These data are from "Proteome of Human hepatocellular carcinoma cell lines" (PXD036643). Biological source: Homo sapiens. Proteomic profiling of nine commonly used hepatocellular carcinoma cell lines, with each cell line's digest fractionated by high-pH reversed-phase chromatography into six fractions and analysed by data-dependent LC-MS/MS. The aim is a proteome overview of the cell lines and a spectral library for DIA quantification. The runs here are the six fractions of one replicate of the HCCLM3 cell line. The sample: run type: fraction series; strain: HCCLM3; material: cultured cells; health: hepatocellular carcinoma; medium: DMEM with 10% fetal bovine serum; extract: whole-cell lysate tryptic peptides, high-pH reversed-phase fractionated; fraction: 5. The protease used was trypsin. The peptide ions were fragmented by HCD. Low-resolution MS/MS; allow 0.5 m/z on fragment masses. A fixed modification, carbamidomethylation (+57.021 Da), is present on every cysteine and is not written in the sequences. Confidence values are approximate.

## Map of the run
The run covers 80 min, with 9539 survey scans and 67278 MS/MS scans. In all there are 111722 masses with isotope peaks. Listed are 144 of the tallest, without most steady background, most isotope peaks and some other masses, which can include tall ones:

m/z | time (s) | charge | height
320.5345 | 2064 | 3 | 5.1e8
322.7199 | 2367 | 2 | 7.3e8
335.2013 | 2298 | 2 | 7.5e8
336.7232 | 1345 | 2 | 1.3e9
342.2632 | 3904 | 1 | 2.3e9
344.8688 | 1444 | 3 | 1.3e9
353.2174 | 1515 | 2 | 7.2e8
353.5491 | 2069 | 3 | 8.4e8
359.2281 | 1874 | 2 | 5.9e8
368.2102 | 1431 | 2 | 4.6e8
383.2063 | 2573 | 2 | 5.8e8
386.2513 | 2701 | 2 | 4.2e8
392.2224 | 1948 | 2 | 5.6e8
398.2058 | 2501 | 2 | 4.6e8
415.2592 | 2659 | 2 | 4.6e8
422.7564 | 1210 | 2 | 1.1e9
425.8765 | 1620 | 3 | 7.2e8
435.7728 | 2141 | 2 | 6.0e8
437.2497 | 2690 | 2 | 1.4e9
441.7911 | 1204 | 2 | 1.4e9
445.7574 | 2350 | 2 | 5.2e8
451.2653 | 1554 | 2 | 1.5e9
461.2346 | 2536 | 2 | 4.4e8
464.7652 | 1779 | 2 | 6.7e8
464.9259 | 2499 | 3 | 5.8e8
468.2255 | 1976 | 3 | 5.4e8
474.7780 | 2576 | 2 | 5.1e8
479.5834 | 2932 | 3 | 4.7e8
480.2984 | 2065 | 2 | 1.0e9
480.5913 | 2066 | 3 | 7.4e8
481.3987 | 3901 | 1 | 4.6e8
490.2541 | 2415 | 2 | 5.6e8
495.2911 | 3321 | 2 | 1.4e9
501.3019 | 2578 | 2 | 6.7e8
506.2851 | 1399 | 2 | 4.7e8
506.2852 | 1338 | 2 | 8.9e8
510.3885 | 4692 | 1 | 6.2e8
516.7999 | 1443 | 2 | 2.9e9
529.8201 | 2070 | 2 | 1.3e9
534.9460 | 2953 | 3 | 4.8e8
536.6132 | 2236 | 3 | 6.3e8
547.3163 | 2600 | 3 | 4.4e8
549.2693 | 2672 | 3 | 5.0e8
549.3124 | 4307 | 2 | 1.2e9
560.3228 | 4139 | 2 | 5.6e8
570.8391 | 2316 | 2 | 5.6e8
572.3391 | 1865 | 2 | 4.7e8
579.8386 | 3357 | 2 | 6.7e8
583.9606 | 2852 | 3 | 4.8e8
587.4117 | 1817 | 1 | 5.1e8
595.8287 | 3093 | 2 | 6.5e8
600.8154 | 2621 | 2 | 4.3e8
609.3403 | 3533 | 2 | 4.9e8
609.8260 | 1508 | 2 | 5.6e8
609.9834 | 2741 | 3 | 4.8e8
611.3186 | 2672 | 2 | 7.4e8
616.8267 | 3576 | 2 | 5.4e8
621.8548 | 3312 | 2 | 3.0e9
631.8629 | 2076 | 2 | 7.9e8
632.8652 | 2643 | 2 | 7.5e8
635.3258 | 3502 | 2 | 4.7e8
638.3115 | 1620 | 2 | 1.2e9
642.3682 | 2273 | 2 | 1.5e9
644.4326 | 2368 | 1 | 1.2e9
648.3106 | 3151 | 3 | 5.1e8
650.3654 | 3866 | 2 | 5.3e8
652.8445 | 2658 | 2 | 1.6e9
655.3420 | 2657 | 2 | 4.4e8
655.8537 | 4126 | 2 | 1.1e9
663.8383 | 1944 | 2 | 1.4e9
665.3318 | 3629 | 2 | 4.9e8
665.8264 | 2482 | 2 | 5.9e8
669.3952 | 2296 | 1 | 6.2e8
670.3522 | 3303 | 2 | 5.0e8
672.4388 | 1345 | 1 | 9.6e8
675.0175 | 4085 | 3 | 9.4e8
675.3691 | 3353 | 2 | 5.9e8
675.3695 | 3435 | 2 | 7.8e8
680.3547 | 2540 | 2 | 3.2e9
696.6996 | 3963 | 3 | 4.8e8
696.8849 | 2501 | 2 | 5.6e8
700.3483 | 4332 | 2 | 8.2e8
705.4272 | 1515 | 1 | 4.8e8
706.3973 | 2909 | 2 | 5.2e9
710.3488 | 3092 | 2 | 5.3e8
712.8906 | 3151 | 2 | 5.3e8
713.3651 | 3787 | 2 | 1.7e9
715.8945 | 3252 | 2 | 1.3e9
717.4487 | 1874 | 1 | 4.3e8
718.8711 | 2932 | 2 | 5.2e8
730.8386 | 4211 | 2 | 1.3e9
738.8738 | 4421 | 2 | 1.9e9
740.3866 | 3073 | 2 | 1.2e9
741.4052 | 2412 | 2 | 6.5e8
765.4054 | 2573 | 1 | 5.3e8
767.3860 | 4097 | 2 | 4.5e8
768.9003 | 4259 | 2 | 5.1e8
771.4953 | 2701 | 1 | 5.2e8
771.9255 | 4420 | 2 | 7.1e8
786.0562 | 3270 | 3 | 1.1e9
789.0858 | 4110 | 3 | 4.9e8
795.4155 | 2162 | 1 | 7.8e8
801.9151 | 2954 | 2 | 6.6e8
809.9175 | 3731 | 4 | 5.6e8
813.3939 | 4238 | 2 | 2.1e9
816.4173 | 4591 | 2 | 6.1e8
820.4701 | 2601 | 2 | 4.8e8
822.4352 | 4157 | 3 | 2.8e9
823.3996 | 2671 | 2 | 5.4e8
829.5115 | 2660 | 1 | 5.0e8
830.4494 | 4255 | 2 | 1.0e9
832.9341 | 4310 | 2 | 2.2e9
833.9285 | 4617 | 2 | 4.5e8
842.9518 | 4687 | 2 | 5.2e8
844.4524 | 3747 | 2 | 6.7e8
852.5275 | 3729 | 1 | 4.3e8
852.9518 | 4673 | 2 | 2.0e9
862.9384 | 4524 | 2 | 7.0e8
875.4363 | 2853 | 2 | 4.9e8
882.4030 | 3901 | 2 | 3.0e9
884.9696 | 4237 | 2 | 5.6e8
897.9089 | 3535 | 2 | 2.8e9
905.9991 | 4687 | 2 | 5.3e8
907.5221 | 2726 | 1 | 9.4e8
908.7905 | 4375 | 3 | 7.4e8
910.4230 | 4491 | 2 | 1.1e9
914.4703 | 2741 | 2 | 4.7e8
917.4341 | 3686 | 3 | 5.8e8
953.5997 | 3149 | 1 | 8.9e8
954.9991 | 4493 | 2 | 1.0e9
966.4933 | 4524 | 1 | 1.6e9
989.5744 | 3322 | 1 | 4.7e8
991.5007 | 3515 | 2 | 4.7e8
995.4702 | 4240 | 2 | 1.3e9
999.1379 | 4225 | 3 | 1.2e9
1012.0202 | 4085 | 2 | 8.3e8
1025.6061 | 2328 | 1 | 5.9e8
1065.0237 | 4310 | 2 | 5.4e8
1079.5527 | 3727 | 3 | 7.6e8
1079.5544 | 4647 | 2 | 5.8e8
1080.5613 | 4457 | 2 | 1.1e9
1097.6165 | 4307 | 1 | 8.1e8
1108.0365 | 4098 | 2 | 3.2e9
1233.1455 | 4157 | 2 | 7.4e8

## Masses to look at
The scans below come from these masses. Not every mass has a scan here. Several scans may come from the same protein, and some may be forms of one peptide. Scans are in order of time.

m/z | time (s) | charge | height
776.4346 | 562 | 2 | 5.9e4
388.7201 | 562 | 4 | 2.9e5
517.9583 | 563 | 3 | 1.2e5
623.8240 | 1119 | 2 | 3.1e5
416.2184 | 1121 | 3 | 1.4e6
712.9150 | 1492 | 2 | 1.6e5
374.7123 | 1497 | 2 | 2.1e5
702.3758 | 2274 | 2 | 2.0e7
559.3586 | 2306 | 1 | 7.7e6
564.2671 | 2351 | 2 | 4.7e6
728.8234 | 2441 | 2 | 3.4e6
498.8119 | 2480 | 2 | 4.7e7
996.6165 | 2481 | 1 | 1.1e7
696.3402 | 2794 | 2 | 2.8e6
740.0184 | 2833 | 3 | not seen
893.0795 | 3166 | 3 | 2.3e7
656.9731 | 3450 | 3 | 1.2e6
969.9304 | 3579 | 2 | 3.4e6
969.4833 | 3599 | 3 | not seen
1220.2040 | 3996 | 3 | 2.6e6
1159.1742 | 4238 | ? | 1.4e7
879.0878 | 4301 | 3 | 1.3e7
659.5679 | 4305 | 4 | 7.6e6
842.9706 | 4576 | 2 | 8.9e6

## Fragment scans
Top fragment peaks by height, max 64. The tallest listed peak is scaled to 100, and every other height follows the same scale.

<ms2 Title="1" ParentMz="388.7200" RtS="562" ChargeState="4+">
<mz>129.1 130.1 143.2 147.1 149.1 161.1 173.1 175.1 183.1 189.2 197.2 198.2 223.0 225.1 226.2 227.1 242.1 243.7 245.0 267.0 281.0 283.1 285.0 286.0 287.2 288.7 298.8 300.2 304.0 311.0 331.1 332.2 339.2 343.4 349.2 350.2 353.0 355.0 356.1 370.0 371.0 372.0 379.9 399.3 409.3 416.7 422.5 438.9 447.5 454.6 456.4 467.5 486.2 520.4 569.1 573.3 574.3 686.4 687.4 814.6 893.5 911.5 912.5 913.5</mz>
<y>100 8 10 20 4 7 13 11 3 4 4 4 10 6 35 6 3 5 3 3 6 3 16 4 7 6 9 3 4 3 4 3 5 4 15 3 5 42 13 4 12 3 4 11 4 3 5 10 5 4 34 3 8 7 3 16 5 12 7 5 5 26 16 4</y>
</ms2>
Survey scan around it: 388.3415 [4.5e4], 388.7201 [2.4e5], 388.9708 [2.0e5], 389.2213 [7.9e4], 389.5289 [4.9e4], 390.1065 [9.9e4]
Ion assignments:
161.1	a2
175.1	y1
189.2	b2
298.8	y8-H2O^3 or y8-NH3^3
331.1	y3-H2O
349.2	y3
350.2	y3 isotope
456.4	y8^2
486.2	y4
520.4	y9^2
573.3	y5
574.3	y5 isotope
686.4	y6
687.4	y6 isotope
814.6	y7
911.5	y8
912.5	y8 isotope
Candidate: STVKPKPQLSHSSR, probability 99%
From: E3 ubiquitin-protein ligase RBBP6 (RBBP6, Q7Z6E9)

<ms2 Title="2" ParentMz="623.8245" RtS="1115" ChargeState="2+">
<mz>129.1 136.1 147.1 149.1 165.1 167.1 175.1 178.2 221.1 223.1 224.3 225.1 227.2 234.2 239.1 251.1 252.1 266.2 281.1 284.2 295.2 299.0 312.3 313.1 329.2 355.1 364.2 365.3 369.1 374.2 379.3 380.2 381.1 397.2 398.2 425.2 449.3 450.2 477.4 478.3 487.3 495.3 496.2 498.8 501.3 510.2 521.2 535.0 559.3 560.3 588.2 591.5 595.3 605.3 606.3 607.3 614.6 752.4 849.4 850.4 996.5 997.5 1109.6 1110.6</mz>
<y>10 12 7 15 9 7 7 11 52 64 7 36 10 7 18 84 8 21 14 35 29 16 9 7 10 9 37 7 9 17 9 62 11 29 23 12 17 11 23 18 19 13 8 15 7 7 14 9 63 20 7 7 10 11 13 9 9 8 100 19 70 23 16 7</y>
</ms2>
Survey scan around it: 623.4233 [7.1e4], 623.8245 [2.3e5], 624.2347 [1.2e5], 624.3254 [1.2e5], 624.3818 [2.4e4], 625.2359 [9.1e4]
Ion assignments:
175.1	y1
223.1	a2
234.2	b2-NH3
251.1	b2
329.2	y3
380.2	b3-H2O
381.1	b3-H2O isotope
398.2	b3
425.2	y8^2
487.3	y5
495.3	b4
498.8	y9^2
595.3	a5
605.3	b5-H2O
606.3	b5-NH3 or y6-H2O
752.4	y7
849.4	y8
850.4	y8 isotope
996.5	y9
1109.6	y10
1110.6	y10 isotope
Candidate: HLFPQHSAPGR, probability 99%
From: Probable E3 ubiquitin-protein ligase DTX2 (DTX2, Q86UW9)

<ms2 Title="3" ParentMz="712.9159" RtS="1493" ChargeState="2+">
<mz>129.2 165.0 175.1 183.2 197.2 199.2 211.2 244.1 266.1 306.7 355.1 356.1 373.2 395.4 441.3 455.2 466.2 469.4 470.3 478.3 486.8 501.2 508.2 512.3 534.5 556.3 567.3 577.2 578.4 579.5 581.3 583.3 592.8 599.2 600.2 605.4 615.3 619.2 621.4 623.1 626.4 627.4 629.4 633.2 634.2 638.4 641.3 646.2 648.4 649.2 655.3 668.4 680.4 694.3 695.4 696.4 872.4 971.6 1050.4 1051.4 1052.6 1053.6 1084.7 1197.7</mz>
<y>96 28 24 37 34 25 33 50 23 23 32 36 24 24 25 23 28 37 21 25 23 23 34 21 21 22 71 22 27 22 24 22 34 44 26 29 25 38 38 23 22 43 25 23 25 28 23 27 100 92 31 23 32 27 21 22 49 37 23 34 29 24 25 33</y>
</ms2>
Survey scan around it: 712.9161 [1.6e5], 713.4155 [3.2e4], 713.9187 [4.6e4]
Ion assignments:
129.2	y1-H2O
211.2	b2-NH3
244.1	y2
355.1	y6^2
373.2	y3
501.2	y4
599.2	y10^2
638.4	y5
872.4	y7
971.6	y8
1084.7	y9
1197.7	y10
Candidate: KVLIVYAHQEPK, probability 99%
From: Ribosyldihydronicotinamide dehydrogenase [quinone] (NQO2, P16083)

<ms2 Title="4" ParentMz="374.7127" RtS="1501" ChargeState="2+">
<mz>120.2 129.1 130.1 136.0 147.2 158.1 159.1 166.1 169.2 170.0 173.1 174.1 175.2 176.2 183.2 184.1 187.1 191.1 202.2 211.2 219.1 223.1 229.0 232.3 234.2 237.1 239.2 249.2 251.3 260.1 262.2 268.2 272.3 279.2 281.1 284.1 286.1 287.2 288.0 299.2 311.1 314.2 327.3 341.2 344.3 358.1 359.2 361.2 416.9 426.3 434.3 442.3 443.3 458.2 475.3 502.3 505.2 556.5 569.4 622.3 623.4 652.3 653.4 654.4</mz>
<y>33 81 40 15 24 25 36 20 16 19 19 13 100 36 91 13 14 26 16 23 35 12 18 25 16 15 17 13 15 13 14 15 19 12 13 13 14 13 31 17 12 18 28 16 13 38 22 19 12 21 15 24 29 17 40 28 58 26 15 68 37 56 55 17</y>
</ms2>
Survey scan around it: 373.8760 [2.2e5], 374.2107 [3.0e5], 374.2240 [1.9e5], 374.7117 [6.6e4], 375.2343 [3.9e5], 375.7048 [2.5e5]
Ion assignments:
129.1	y1-H2O
147.2	y1
234.2	y2
434.3	y4
505.2	y5
Candidate: KDAVTSK, probability 45% / EGKISSK, probability 40%
Another sequence also explains some of the peaks.
From: Nipped-B-like protein (NIPBL, Q6KC79), if the peptide is right

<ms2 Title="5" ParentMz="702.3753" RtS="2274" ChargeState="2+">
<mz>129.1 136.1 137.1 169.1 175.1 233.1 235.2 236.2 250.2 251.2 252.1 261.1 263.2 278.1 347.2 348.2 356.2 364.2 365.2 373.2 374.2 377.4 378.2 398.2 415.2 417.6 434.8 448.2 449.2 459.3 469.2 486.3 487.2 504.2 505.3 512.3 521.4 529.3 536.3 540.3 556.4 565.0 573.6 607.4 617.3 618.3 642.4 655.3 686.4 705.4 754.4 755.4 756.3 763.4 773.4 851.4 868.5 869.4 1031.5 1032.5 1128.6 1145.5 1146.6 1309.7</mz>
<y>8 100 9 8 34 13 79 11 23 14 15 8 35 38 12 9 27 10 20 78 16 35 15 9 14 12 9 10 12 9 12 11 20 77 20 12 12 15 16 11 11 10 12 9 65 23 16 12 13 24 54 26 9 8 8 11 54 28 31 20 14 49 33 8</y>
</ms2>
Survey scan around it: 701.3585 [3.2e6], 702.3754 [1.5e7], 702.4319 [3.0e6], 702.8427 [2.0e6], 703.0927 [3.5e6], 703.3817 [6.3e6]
Ion assignments: no ion series assigned
Candidate: unknown

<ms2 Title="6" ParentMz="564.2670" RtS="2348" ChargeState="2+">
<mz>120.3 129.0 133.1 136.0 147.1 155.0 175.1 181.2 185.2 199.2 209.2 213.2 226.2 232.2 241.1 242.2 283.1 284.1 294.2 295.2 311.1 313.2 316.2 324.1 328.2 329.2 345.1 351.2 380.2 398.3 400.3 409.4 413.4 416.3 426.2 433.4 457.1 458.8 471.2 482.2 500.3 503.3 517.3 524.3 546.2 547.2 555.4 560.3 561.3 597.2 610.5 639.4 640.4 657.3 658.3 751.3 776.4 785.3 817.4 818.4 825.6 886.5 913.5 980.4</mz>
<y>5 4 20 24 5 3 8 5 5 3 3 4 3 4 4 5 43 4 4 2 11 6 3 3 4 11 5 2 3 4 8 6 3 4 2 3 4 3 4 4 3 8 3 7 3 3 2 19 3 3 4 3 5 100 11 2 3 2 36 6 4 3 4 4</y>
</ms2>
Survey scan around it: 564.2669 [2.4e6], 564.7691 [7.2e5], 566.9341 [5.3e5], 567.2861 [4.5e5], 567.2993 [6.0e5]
Ion assignments:
136.0	Imm-Y
175.1	y1
232.2	y2
283.1	a2
311.1	b2
328.2	y3-NH3
329.2	y7^2
345.1	y3
398.3	y4-H2O
416.3	y4
471.2	b3
503.3	y5
560.3	y6
561.3	y6 isotope
597.2	a5
639.4	y7-H2O
640.4	y7-NH3
657.3	y7
658.3	y7 isotope
817.4	y8
818.4	y8 isotope
980.4	y9
Candidate: FYCPGSALGR, probability 99%
From: FACT complex subunit SPT16 (SUPT16H, Q9Y5B9)

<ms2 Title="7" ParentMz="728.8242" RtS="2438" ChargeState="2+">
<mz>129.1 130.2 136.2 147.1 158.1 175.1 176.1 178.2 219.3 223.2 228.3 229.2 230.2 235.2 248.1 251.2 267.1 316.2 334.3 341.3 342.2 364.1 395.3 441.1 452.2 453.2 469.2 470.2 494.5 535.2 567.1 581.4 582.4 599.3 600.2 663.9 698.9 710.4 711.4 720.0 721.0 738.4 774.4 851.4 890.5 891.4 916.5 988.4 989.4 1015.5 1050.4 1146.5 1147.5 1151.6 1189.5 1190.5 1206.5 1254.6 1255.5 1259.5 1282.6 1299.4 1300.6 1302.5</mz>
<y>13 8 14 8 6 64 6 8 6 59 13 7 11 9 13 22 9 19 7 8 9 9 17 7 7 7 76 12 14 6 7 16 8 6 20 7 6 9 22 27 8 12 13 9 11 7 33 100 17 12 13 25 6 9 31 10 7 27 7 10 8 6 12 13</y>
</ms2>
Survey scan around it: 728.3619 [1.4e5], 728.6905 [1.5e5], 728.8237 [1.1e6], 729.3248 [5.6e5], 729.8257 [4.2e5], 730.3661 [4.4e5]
Ion assignments:
136.2	Imm-Y
158.1	y1-NH3
175.1	y1
223.2	a2
251.2	b2
341.3	b6^2
364.1	b3-H2O
452.2	y3-NH3
469.2	y3
470.2	y3 isotope
567.1	b5
720.0	precursor-H2O^2
851.4	b8
890.5	y7
891.4	y7 isotope
988.4	b9
989.4	b9 isotope
1151.6	b10
1189.5	y10-NH3
1190.5	y10-NH3 isotope
1206.5	y10
1282.6	b11
1302.5	y11-NH3
Candidate: HIMGQNVADYMR with a sodium ion in place of a proton (+21.982 Da) (unlocalised), probability 90%
From: Large ribosomal subunit protein uL18 (RPL5, P46777)

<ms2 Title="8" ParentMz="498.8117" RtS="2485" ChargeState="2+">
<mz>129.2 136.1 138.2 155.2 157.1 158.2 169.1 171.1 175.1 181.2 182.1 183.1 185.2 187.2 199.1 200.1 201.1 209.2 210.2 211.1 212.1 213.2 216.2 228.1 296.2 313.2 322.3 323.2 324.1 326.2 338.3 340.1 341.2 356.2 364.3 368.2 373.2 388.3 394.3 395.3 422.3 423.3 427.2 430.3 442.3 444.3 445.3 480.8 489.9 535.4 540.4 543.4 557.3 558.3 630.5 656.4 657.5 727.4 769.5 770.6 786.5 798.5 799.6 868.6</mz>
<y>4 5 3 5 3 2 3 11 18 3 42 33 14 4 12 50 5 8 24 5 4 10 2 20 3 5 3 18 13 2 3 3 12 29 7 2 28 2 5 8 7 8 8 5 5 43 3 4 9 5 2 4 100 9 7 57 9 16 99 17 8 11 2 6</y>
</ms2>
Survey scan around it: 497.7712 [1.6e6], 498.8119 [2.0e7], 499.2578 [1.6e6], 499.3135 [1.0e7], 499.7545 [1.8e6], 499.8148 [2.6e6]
Ion assignments:
157.1	y1-H2O
175.1	y1
200.1	a2
210.2	b2-H2O
228.1	b2
313.2	a3
323.2	b3-H2O
341.2	b3
356.2	y3-NH3
373.2	y3
422.3	b4-H2O
423.3	b4-NH3
427.2	y4-NH3
444.3	y4
445.3	y4 isotope
489.9	precursor-H2O^2
535.4	b5-H2O
540.4	y5-NH3
557.3	y5
558.3	y5 isotope
656.4	y6
657.5	y6 isotope
769.5	y7
770.6	y7 isotope
868.6	y8
Candidate: QVLVLAPTR, probability 99%
From: Nucleolar RNA helicase 2 (DDX21, Q9NR30)

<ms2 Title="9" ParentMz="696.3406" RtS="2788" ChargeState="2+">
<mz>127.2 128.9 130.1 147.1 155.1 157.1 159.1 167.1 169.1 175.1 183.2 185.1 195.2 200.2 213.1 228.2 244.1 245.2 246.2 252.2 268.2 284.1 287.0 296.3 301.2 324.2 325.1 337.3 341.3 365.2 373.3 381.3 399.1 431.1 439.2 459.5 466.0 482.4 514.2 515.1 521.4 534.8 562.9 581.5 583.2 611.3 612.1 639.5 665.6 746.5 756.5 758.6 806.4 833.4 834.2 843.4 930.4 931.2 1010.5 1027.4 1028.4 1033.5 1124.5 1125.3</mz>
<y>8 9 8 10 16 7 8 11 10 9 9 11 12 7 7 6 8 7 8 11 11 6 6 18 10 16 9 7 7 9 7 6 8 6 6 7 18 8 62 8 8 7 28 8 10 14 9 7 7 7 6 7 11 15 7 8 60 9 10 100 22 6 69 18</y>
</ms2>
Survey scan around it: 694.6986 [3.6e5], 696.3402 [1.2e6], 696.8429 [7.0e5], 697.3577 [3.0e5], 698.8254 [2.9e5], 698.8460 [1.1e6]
Ion assignments:
157.1	y1-H2O
175.1	y1
268.2	b3
337.3	a4
365.2	b4
466.0	y7^2
482.4	y3
514.2	y8^2
562.9	y9^2
583.2	y4
611.3	y10^2
746.5	y5
833.4	y6
834.2	y6 isotope
930.4	y7
931.2	y7 isotope
1010.5	y8-NH3
1027.4	y8
1028.4	y8 isotope
1124.5	y9
1125.3	y9 isotope
Candidate: LGPPPPSYTCFR, probability 99%
From: E3 ubiquitin-protein ligase RBBP6 (RBBP6, Q7Z6E9)

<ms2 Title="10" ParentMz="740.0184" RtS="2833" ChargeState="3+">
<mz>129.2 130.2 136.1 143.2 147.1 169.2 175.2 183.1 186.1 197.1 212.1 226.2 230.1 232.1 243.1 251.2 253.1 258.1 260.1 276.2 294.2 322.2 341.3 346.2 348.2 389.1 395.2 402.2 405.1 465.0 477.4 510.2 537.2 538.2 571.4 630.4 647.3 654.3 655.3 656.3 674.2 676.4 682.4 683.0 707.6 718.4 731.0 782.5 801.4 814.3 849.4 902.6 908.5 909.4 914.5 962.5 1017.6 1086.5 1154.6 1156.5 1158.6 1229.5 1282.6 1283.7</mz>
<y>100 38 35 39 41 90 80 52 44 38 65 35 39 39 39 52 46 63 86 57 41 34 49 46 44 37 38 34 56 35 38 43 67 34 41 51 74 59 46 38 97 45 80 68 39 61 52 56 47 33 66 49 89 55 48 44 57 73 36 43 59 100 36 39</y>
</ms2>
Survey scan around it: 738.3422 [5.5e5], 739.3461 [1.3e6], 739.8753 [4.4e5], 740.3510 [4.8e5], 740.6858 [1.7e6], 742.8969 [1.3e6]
Ion assignments:
147.1	y1
232.1	a2
260.1	b2
276.2	y2
537.2	y4
674.2	y5
782.5	y13^2
Candidate: VCGKPLPCGSLDFIHTCEK, probability 90%
From: Transcriptional repressor NF-X1 (NFX1, Q12986)

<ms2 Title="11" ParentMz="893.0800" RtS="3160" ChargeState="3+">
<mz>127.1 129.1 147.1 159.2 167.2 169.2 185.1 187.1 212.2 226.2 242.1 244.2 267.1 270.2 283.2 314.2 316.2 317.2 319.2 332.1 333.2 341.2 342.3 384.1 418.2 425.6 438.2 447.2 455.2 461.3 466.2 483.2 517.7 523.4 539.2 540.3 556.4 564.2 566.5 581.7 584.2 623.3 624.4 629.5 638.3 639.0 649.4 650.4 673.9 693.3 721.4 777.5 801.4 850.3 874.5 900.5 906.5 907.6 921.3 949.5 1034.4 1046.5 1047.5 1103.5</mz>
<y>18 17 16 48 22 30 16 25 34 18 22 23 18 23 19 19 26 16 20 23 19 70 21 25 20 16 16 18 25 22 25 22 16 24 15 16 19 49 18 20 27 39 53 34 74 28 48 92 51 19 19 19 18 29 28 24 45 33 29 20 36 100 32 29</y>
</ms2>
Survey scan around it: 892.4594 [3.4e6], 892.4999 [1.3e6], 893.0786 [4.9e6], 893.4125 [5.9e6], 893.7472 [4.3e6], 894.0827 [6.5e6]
Ion assignments: no ion series assigned
Candidate: no peptide assigned

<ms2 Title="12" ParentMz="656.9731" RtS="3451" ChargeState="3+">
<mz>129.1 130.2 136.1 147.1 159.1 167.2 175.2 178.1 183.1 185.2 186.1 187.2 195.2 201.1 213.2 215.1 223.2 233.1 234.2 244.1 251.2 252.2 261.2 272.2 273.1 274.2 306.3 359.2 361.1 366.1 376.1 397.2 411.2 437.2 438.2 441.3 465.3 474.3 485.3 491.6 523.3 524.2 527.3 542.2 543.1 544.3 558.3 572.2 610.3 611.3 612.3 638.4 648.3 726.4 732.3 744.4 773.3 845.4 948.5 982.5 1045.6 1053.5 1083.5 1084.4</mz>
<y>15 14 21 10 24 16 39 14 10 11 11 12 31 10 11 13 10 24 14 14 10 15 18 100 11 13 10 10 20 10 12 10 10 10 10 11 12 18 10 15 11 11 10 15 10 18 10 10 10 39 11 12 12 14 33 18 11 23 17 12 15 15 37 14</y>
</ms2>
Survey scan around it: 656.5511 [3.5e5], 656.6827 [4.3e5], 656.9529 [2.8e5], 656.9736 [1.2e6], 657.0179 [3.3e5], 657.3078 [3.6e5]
Ion assignments:
136.1	Imm-Y
159.1	Imm-W
167.2	a2
175.2	y1
195.2	b2
252.2	b3
274.2	y2
306.3	y5^2
361.1	y3
474.3	y4
485.3	y8^2
542.2	y10^2
611.3	y5
612.3	y5 isotope
726.4	y6
773.3	b7
1083.5	y10
1084.4	y10 isotope
Candidate: GHGWDYGIGGGWDHISVR, probability 99%
From: Tectonin beta-propeller repeat-containing protein 1 (TECPR1, Q7Z6L1)

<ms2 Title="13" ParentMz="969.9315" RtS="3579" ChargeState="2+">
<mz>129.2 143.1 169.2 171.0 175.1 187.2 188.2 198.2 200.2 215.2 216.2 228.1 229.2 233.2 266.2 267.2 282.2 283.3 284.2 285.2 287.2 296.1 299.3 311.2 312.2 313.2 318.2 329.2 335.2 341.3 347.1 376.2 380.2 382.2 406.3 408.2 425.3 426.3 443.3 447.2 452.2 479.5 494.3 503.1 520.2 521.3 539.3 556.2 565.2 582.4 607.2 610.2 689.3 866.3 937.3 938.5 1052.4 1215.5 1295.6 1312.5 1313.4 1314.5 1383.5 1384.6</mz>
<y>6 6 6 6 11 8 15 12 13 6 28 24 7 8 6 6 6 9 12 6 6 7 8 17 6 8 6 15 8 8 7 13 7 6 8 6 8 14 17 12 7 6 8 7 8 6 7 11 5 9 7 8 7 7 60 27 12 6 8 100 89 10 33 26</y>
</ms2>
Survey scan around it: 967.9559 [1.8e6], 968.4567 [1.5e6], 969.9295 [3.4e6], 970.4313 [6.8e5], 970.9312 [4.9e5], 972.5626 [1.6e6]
Ion assignments:
175.1	y1
188.2	a2
198.2	b2-H2O
216.2	b2
311.2	b3-H2O
318.2	y2-NH3
329.2	b3
335.2	y2
406.3	y3
425.3	b4-H2O
443.3	b4
503.1	y4-NH3
520.2	y4
539.3	b5-NH3
556.2	b5
610.2	b6-NH3
689.3	y5-NH3
866.3	y6
937.3	y7
938.5	y7 isotope
1052.4	y8
1295.6	y10-NH3
1312.5	y10
1313.4	y10 isotope
1383.5	y11
1384.6	y11 isotope
Candidate: NTLNLAPYDACWNACR, probability 99%
From: Translation initiation factor eIF2B subunit gamma (EIF2B3, Q9NR50)

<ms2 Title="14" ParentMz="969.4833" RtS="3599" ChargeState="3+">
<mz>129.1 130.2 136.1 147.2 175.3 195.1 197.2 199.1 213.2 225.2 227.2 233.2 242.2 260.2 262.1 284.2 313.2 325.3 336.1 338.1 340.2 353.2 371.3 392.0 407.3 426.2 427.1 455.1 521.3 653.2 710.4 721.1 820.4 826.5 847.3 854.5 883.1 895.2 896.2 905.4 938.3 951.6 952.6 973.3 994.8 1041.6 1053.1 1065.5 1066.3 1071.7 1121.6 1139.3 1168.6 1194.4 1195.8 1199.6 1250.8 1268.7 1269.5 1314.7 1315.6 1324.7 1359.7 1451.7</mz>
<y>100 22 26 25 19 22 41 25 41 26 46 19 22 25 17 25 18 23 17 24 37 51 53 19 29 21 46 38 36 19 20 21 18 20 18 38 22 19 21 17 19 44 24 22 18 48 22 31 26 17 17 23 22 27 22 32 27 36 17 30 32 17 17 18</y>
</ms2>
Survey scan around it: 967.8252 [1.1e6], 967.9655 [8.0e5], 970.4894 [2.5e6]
Ion assignments: no ion series assigned
Candidate: none found

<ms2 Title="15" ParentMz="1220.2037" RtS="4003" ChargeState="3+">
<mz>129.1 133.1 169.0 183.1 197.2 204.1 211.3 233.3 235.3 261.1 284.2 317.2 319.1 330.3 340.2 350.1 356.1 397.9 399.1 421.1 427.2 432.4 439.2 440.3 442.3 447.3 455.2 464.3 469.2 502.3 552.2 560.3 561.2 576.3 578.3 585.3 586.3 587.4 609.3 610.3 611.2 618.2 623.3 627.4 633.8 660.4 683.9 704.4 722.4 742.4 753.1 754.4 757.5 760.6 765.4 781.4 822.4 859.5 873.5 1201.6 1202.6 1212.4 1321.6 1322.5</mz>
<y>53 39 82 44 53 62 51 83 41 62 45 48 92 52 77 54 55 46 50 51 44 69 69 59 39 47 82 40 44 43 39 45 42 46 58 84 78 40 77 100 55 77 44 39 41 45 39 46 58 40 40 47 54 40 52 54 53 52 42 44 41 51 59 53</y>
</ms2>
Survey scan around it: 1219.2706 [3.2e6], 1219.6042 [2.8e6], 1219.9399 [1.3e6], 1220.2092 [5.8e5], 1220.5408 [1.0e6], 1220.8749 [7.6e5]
Ion assignments:
204.1	y2
261.1	b2
319.1	y3
432.4	y4
618.2	y5
781.4	y6
1212.4	y21^2
1321.6	y10
1322.5	y10 isotope
Candidate: FLCSSPLEAETPPNGPDCGYGSFHQQYWLDGK isolated at M+1, probability 85% / FLCSSPLEAETPPN[+0.9840]GPDCGYGSFHQQYWLDGK, probability 5%
Deamidation and a 13C precursor both add about 1 Da.
From: Arginyl-tRNA--protein transferase 1 (ATE1, O95260)

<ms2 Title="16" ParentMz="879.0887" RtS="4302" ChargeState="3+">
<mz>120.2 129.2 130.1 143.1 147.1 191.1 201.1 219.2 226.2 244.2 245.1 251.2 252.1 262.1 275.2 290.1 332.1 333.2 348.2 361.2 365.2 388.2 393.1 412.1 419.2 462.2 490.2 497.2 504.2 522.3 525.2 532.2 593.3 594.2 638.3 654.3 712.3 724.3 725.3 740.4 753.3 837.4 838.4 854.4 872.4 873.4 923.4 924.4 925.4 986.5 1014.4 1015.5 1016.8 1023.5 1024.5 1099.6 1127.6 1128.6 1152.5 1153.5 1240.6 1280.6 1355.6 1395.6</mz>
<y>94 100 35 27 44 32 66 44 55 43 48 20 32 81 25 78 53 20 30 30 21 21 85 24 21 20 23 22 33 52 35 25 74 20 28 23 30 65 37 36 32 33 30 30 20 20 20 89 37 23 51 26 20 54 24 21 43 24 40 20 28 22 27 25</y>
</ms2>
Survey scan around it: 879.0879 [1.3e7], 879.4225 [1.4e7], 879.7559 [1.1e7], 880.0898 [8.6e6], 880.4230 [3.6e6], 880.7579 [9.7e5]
Ion assignments:
120.2	Imm-F
129.2	y1-H2O
143.1	b2
147.1	y1
262.1	y2
290.1	b3
361.2	b4
393.1	y3
419.2	y7^2
462.2	a5
490.2	b5
522.3	y4
593.3	y5
594.2	y5 isotope
638.3	b17^3
724.3	y6
725.3	y6 isotope
740.4	b7
837.4	y7
854.4	b8
873.4	precursor-H2O^3
924.4	y8
925.4	y8 isotope
986.5	a9
1014.4	b9
1015.5	b9 isotope
1016.8	y17^2
1023.5	y9
1024.5	y9 isotope
1099.6	a10
1127.6	b10
1128.6	b10 isotope
1152.5	y10
1153.5	y10 isotope
1240.6	b11
1280.6	y11
1355.6	b12
1395.6	y12
Candidate: AAFAELHNCIIDKEVSLMAEMDK, probability 99%
From: SPATS2-like protein (SPATS2L, Q9NUQ6)

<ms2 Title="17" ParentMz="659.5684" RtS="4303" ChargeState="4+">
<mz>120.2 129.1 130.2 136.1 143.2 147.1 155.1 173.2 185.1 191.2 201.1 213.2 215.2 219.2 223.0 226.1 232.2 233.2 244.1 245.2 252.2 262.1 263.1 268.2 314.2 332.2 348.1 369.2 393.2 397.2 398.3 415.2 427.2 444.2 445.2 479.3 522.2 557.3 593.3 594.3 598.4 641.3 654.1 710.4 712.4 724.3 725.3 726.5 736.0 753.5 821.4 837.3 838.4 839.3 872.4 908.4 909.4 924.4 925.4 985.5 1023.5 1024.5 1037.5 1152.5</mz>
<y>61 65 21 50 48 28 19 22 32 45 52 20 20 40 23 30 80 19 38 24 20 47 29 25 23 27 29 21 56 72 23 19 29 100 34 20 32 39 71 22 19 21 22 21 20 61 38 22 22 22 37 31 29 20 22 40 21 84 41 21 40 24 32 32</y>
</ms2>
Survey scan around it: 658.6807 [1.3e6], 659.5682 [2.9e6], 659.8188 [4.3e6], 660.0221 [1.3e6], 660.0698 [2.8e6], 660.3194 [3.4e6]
The same neutral mass as scan 16, at another charge and at about the same time. Recurring here: scan 16's y3, y4, y5, y6, y7, y8, y9 and y10.
Ion assignments:
120.2	Imm-F
129.1	y1-H2O
143.2	b2
147.1	y1
262.1	y2
393.2	y3
522.2	y4
593.3	y5
594.3	y5 isotope
641.3	y11^2
712.4	a7
724.3	y6
837.3	y7
924.4	y8
925.4	y8 isotope
1023.5	y9
1024.5	y9 isotope
1152.5	y10
Candidate: AAFAELHNCIIDKEVSLMAEMDK, probability 99%
From: SPATS2-like protein (SPATS2L, Q9NUQ6)

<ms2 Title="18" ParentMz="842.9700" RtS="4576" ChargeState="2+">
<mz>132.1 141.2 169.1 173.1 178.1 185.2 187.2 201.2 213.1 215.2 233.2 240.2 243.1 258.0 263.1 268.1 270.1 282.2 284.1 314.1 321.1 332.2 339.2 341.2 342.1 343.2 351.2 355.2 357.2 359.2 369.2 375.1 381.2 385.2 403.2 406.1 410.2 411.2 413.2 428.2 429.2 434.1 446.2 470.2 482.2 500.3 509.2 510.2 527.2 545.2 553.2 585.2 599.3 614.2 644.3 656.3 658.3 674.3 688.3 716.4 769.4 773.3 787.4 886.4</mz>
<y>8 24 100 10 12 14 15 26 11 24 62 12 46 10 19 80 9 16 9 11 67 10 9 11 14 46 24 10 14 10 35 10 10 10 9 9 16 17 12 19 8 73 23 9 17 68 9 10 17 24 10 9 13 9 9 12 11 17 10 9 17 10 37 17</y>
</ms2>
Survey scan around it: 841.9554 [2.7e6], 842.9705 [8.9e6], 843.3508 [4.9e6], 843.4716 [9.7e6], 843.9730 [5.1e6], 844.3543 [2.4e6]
Ion assignments:
132.1	y1
215.2	a2 or y2-H2O
233.2	y2
243.1	b2
314.1	a3 or y3-H2O
332.2	y3
342.1	b3
403.2	y4
411.2	b4-H2O
429.2	b4
500.3	y5
599.3	y6
688.3	a7
716.4	b7
769.4	b8-H2O
787.4	b8
886.4	b9
Candidate: IEVSTDAAVLSVPAVTL, probability 99%
From: SPATS2-like protein (SPATS2L, Q9NUQ6)

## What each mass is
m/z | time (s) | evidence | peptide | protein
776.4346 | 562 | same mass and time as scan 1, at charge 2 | STVKPKPQLSHSSR | RBBP6
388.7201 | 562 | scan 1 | STVKPKPQLSHSSR | RBBP6
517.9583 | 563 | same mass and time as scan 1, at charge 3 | STVKPKPQLSHSSR | RBBP6
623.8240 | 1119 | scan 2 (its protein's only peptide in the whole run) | HLFPQHSAPGR | DTX2 (rests on one peptide)
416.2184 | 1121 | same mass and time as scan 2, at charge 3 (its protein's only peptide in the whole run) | HLFPQHSAPGR | DTX2 (rests on one peptide)
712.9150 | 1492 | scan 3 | KVLIVYAHQEPK | NQO2
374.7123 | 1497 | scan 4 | KDAVTSK (only a guess) | NIPBL, if the peptide is right
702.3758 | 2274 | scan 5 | not assigned | -
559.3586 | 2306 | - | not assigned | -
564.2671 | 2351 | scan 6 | FYCPGSALGR | SUPT16H
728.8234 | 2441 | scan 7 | HIMGQNVADYMR, carrying a sodium ion in place of a proton (+21.982 Da) at an undetermined site | RPL5
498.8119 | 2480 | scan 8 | QVLVLAPTR | DDX21
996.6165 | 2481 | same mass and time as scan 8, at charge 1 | QVLVLAPTR | DDX21
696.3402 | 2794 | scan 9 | LGPPPPSYTCFR | RBBP6
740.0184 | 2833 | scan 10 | VCGKPLPCGSLDFIHTCEK | NFX1
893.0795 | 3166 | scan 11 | not assigned | -
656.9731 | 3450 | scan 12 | GHGWDYGIGGGWDHISVR | TECPR1
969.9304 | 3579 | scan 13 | NTLNLAPYDACWNACR | EIF2B3
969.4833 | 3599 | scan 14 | not assigned | -
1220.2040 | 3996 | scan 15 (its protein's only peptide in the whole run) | FLCSSPLEAETPPNGPDCGYGSFHQQYWLDGK isolated at M+1 | ATE1 (rests on one peptide)
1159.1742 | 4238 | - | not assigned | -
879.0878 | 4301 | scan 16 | AAFAELHNCIIDKEVSLMAEMDK | SPATS2L
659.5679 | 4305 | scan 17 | AAFAELHNCIIDKEVSLMAEMDK | SPATS2L
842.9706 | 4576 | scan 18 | IEVSTDAAVLSVPAVTL | SPATS2L

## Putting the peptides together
- Scans 1 and 9: 2 peptides of E3 ubiquitin-protein ligase RBBP6 (RBBP6, Q7Z6E9). These scans cover residues 152-163 and 1610-1623 of its 1792 residues.
- Scans 16, 17 and 18: 2 peptides of SPATS2-like protein (SPATS2L, Q9NUQ6). These scans cover residues 255-277 and 540-556 of its 558 residues.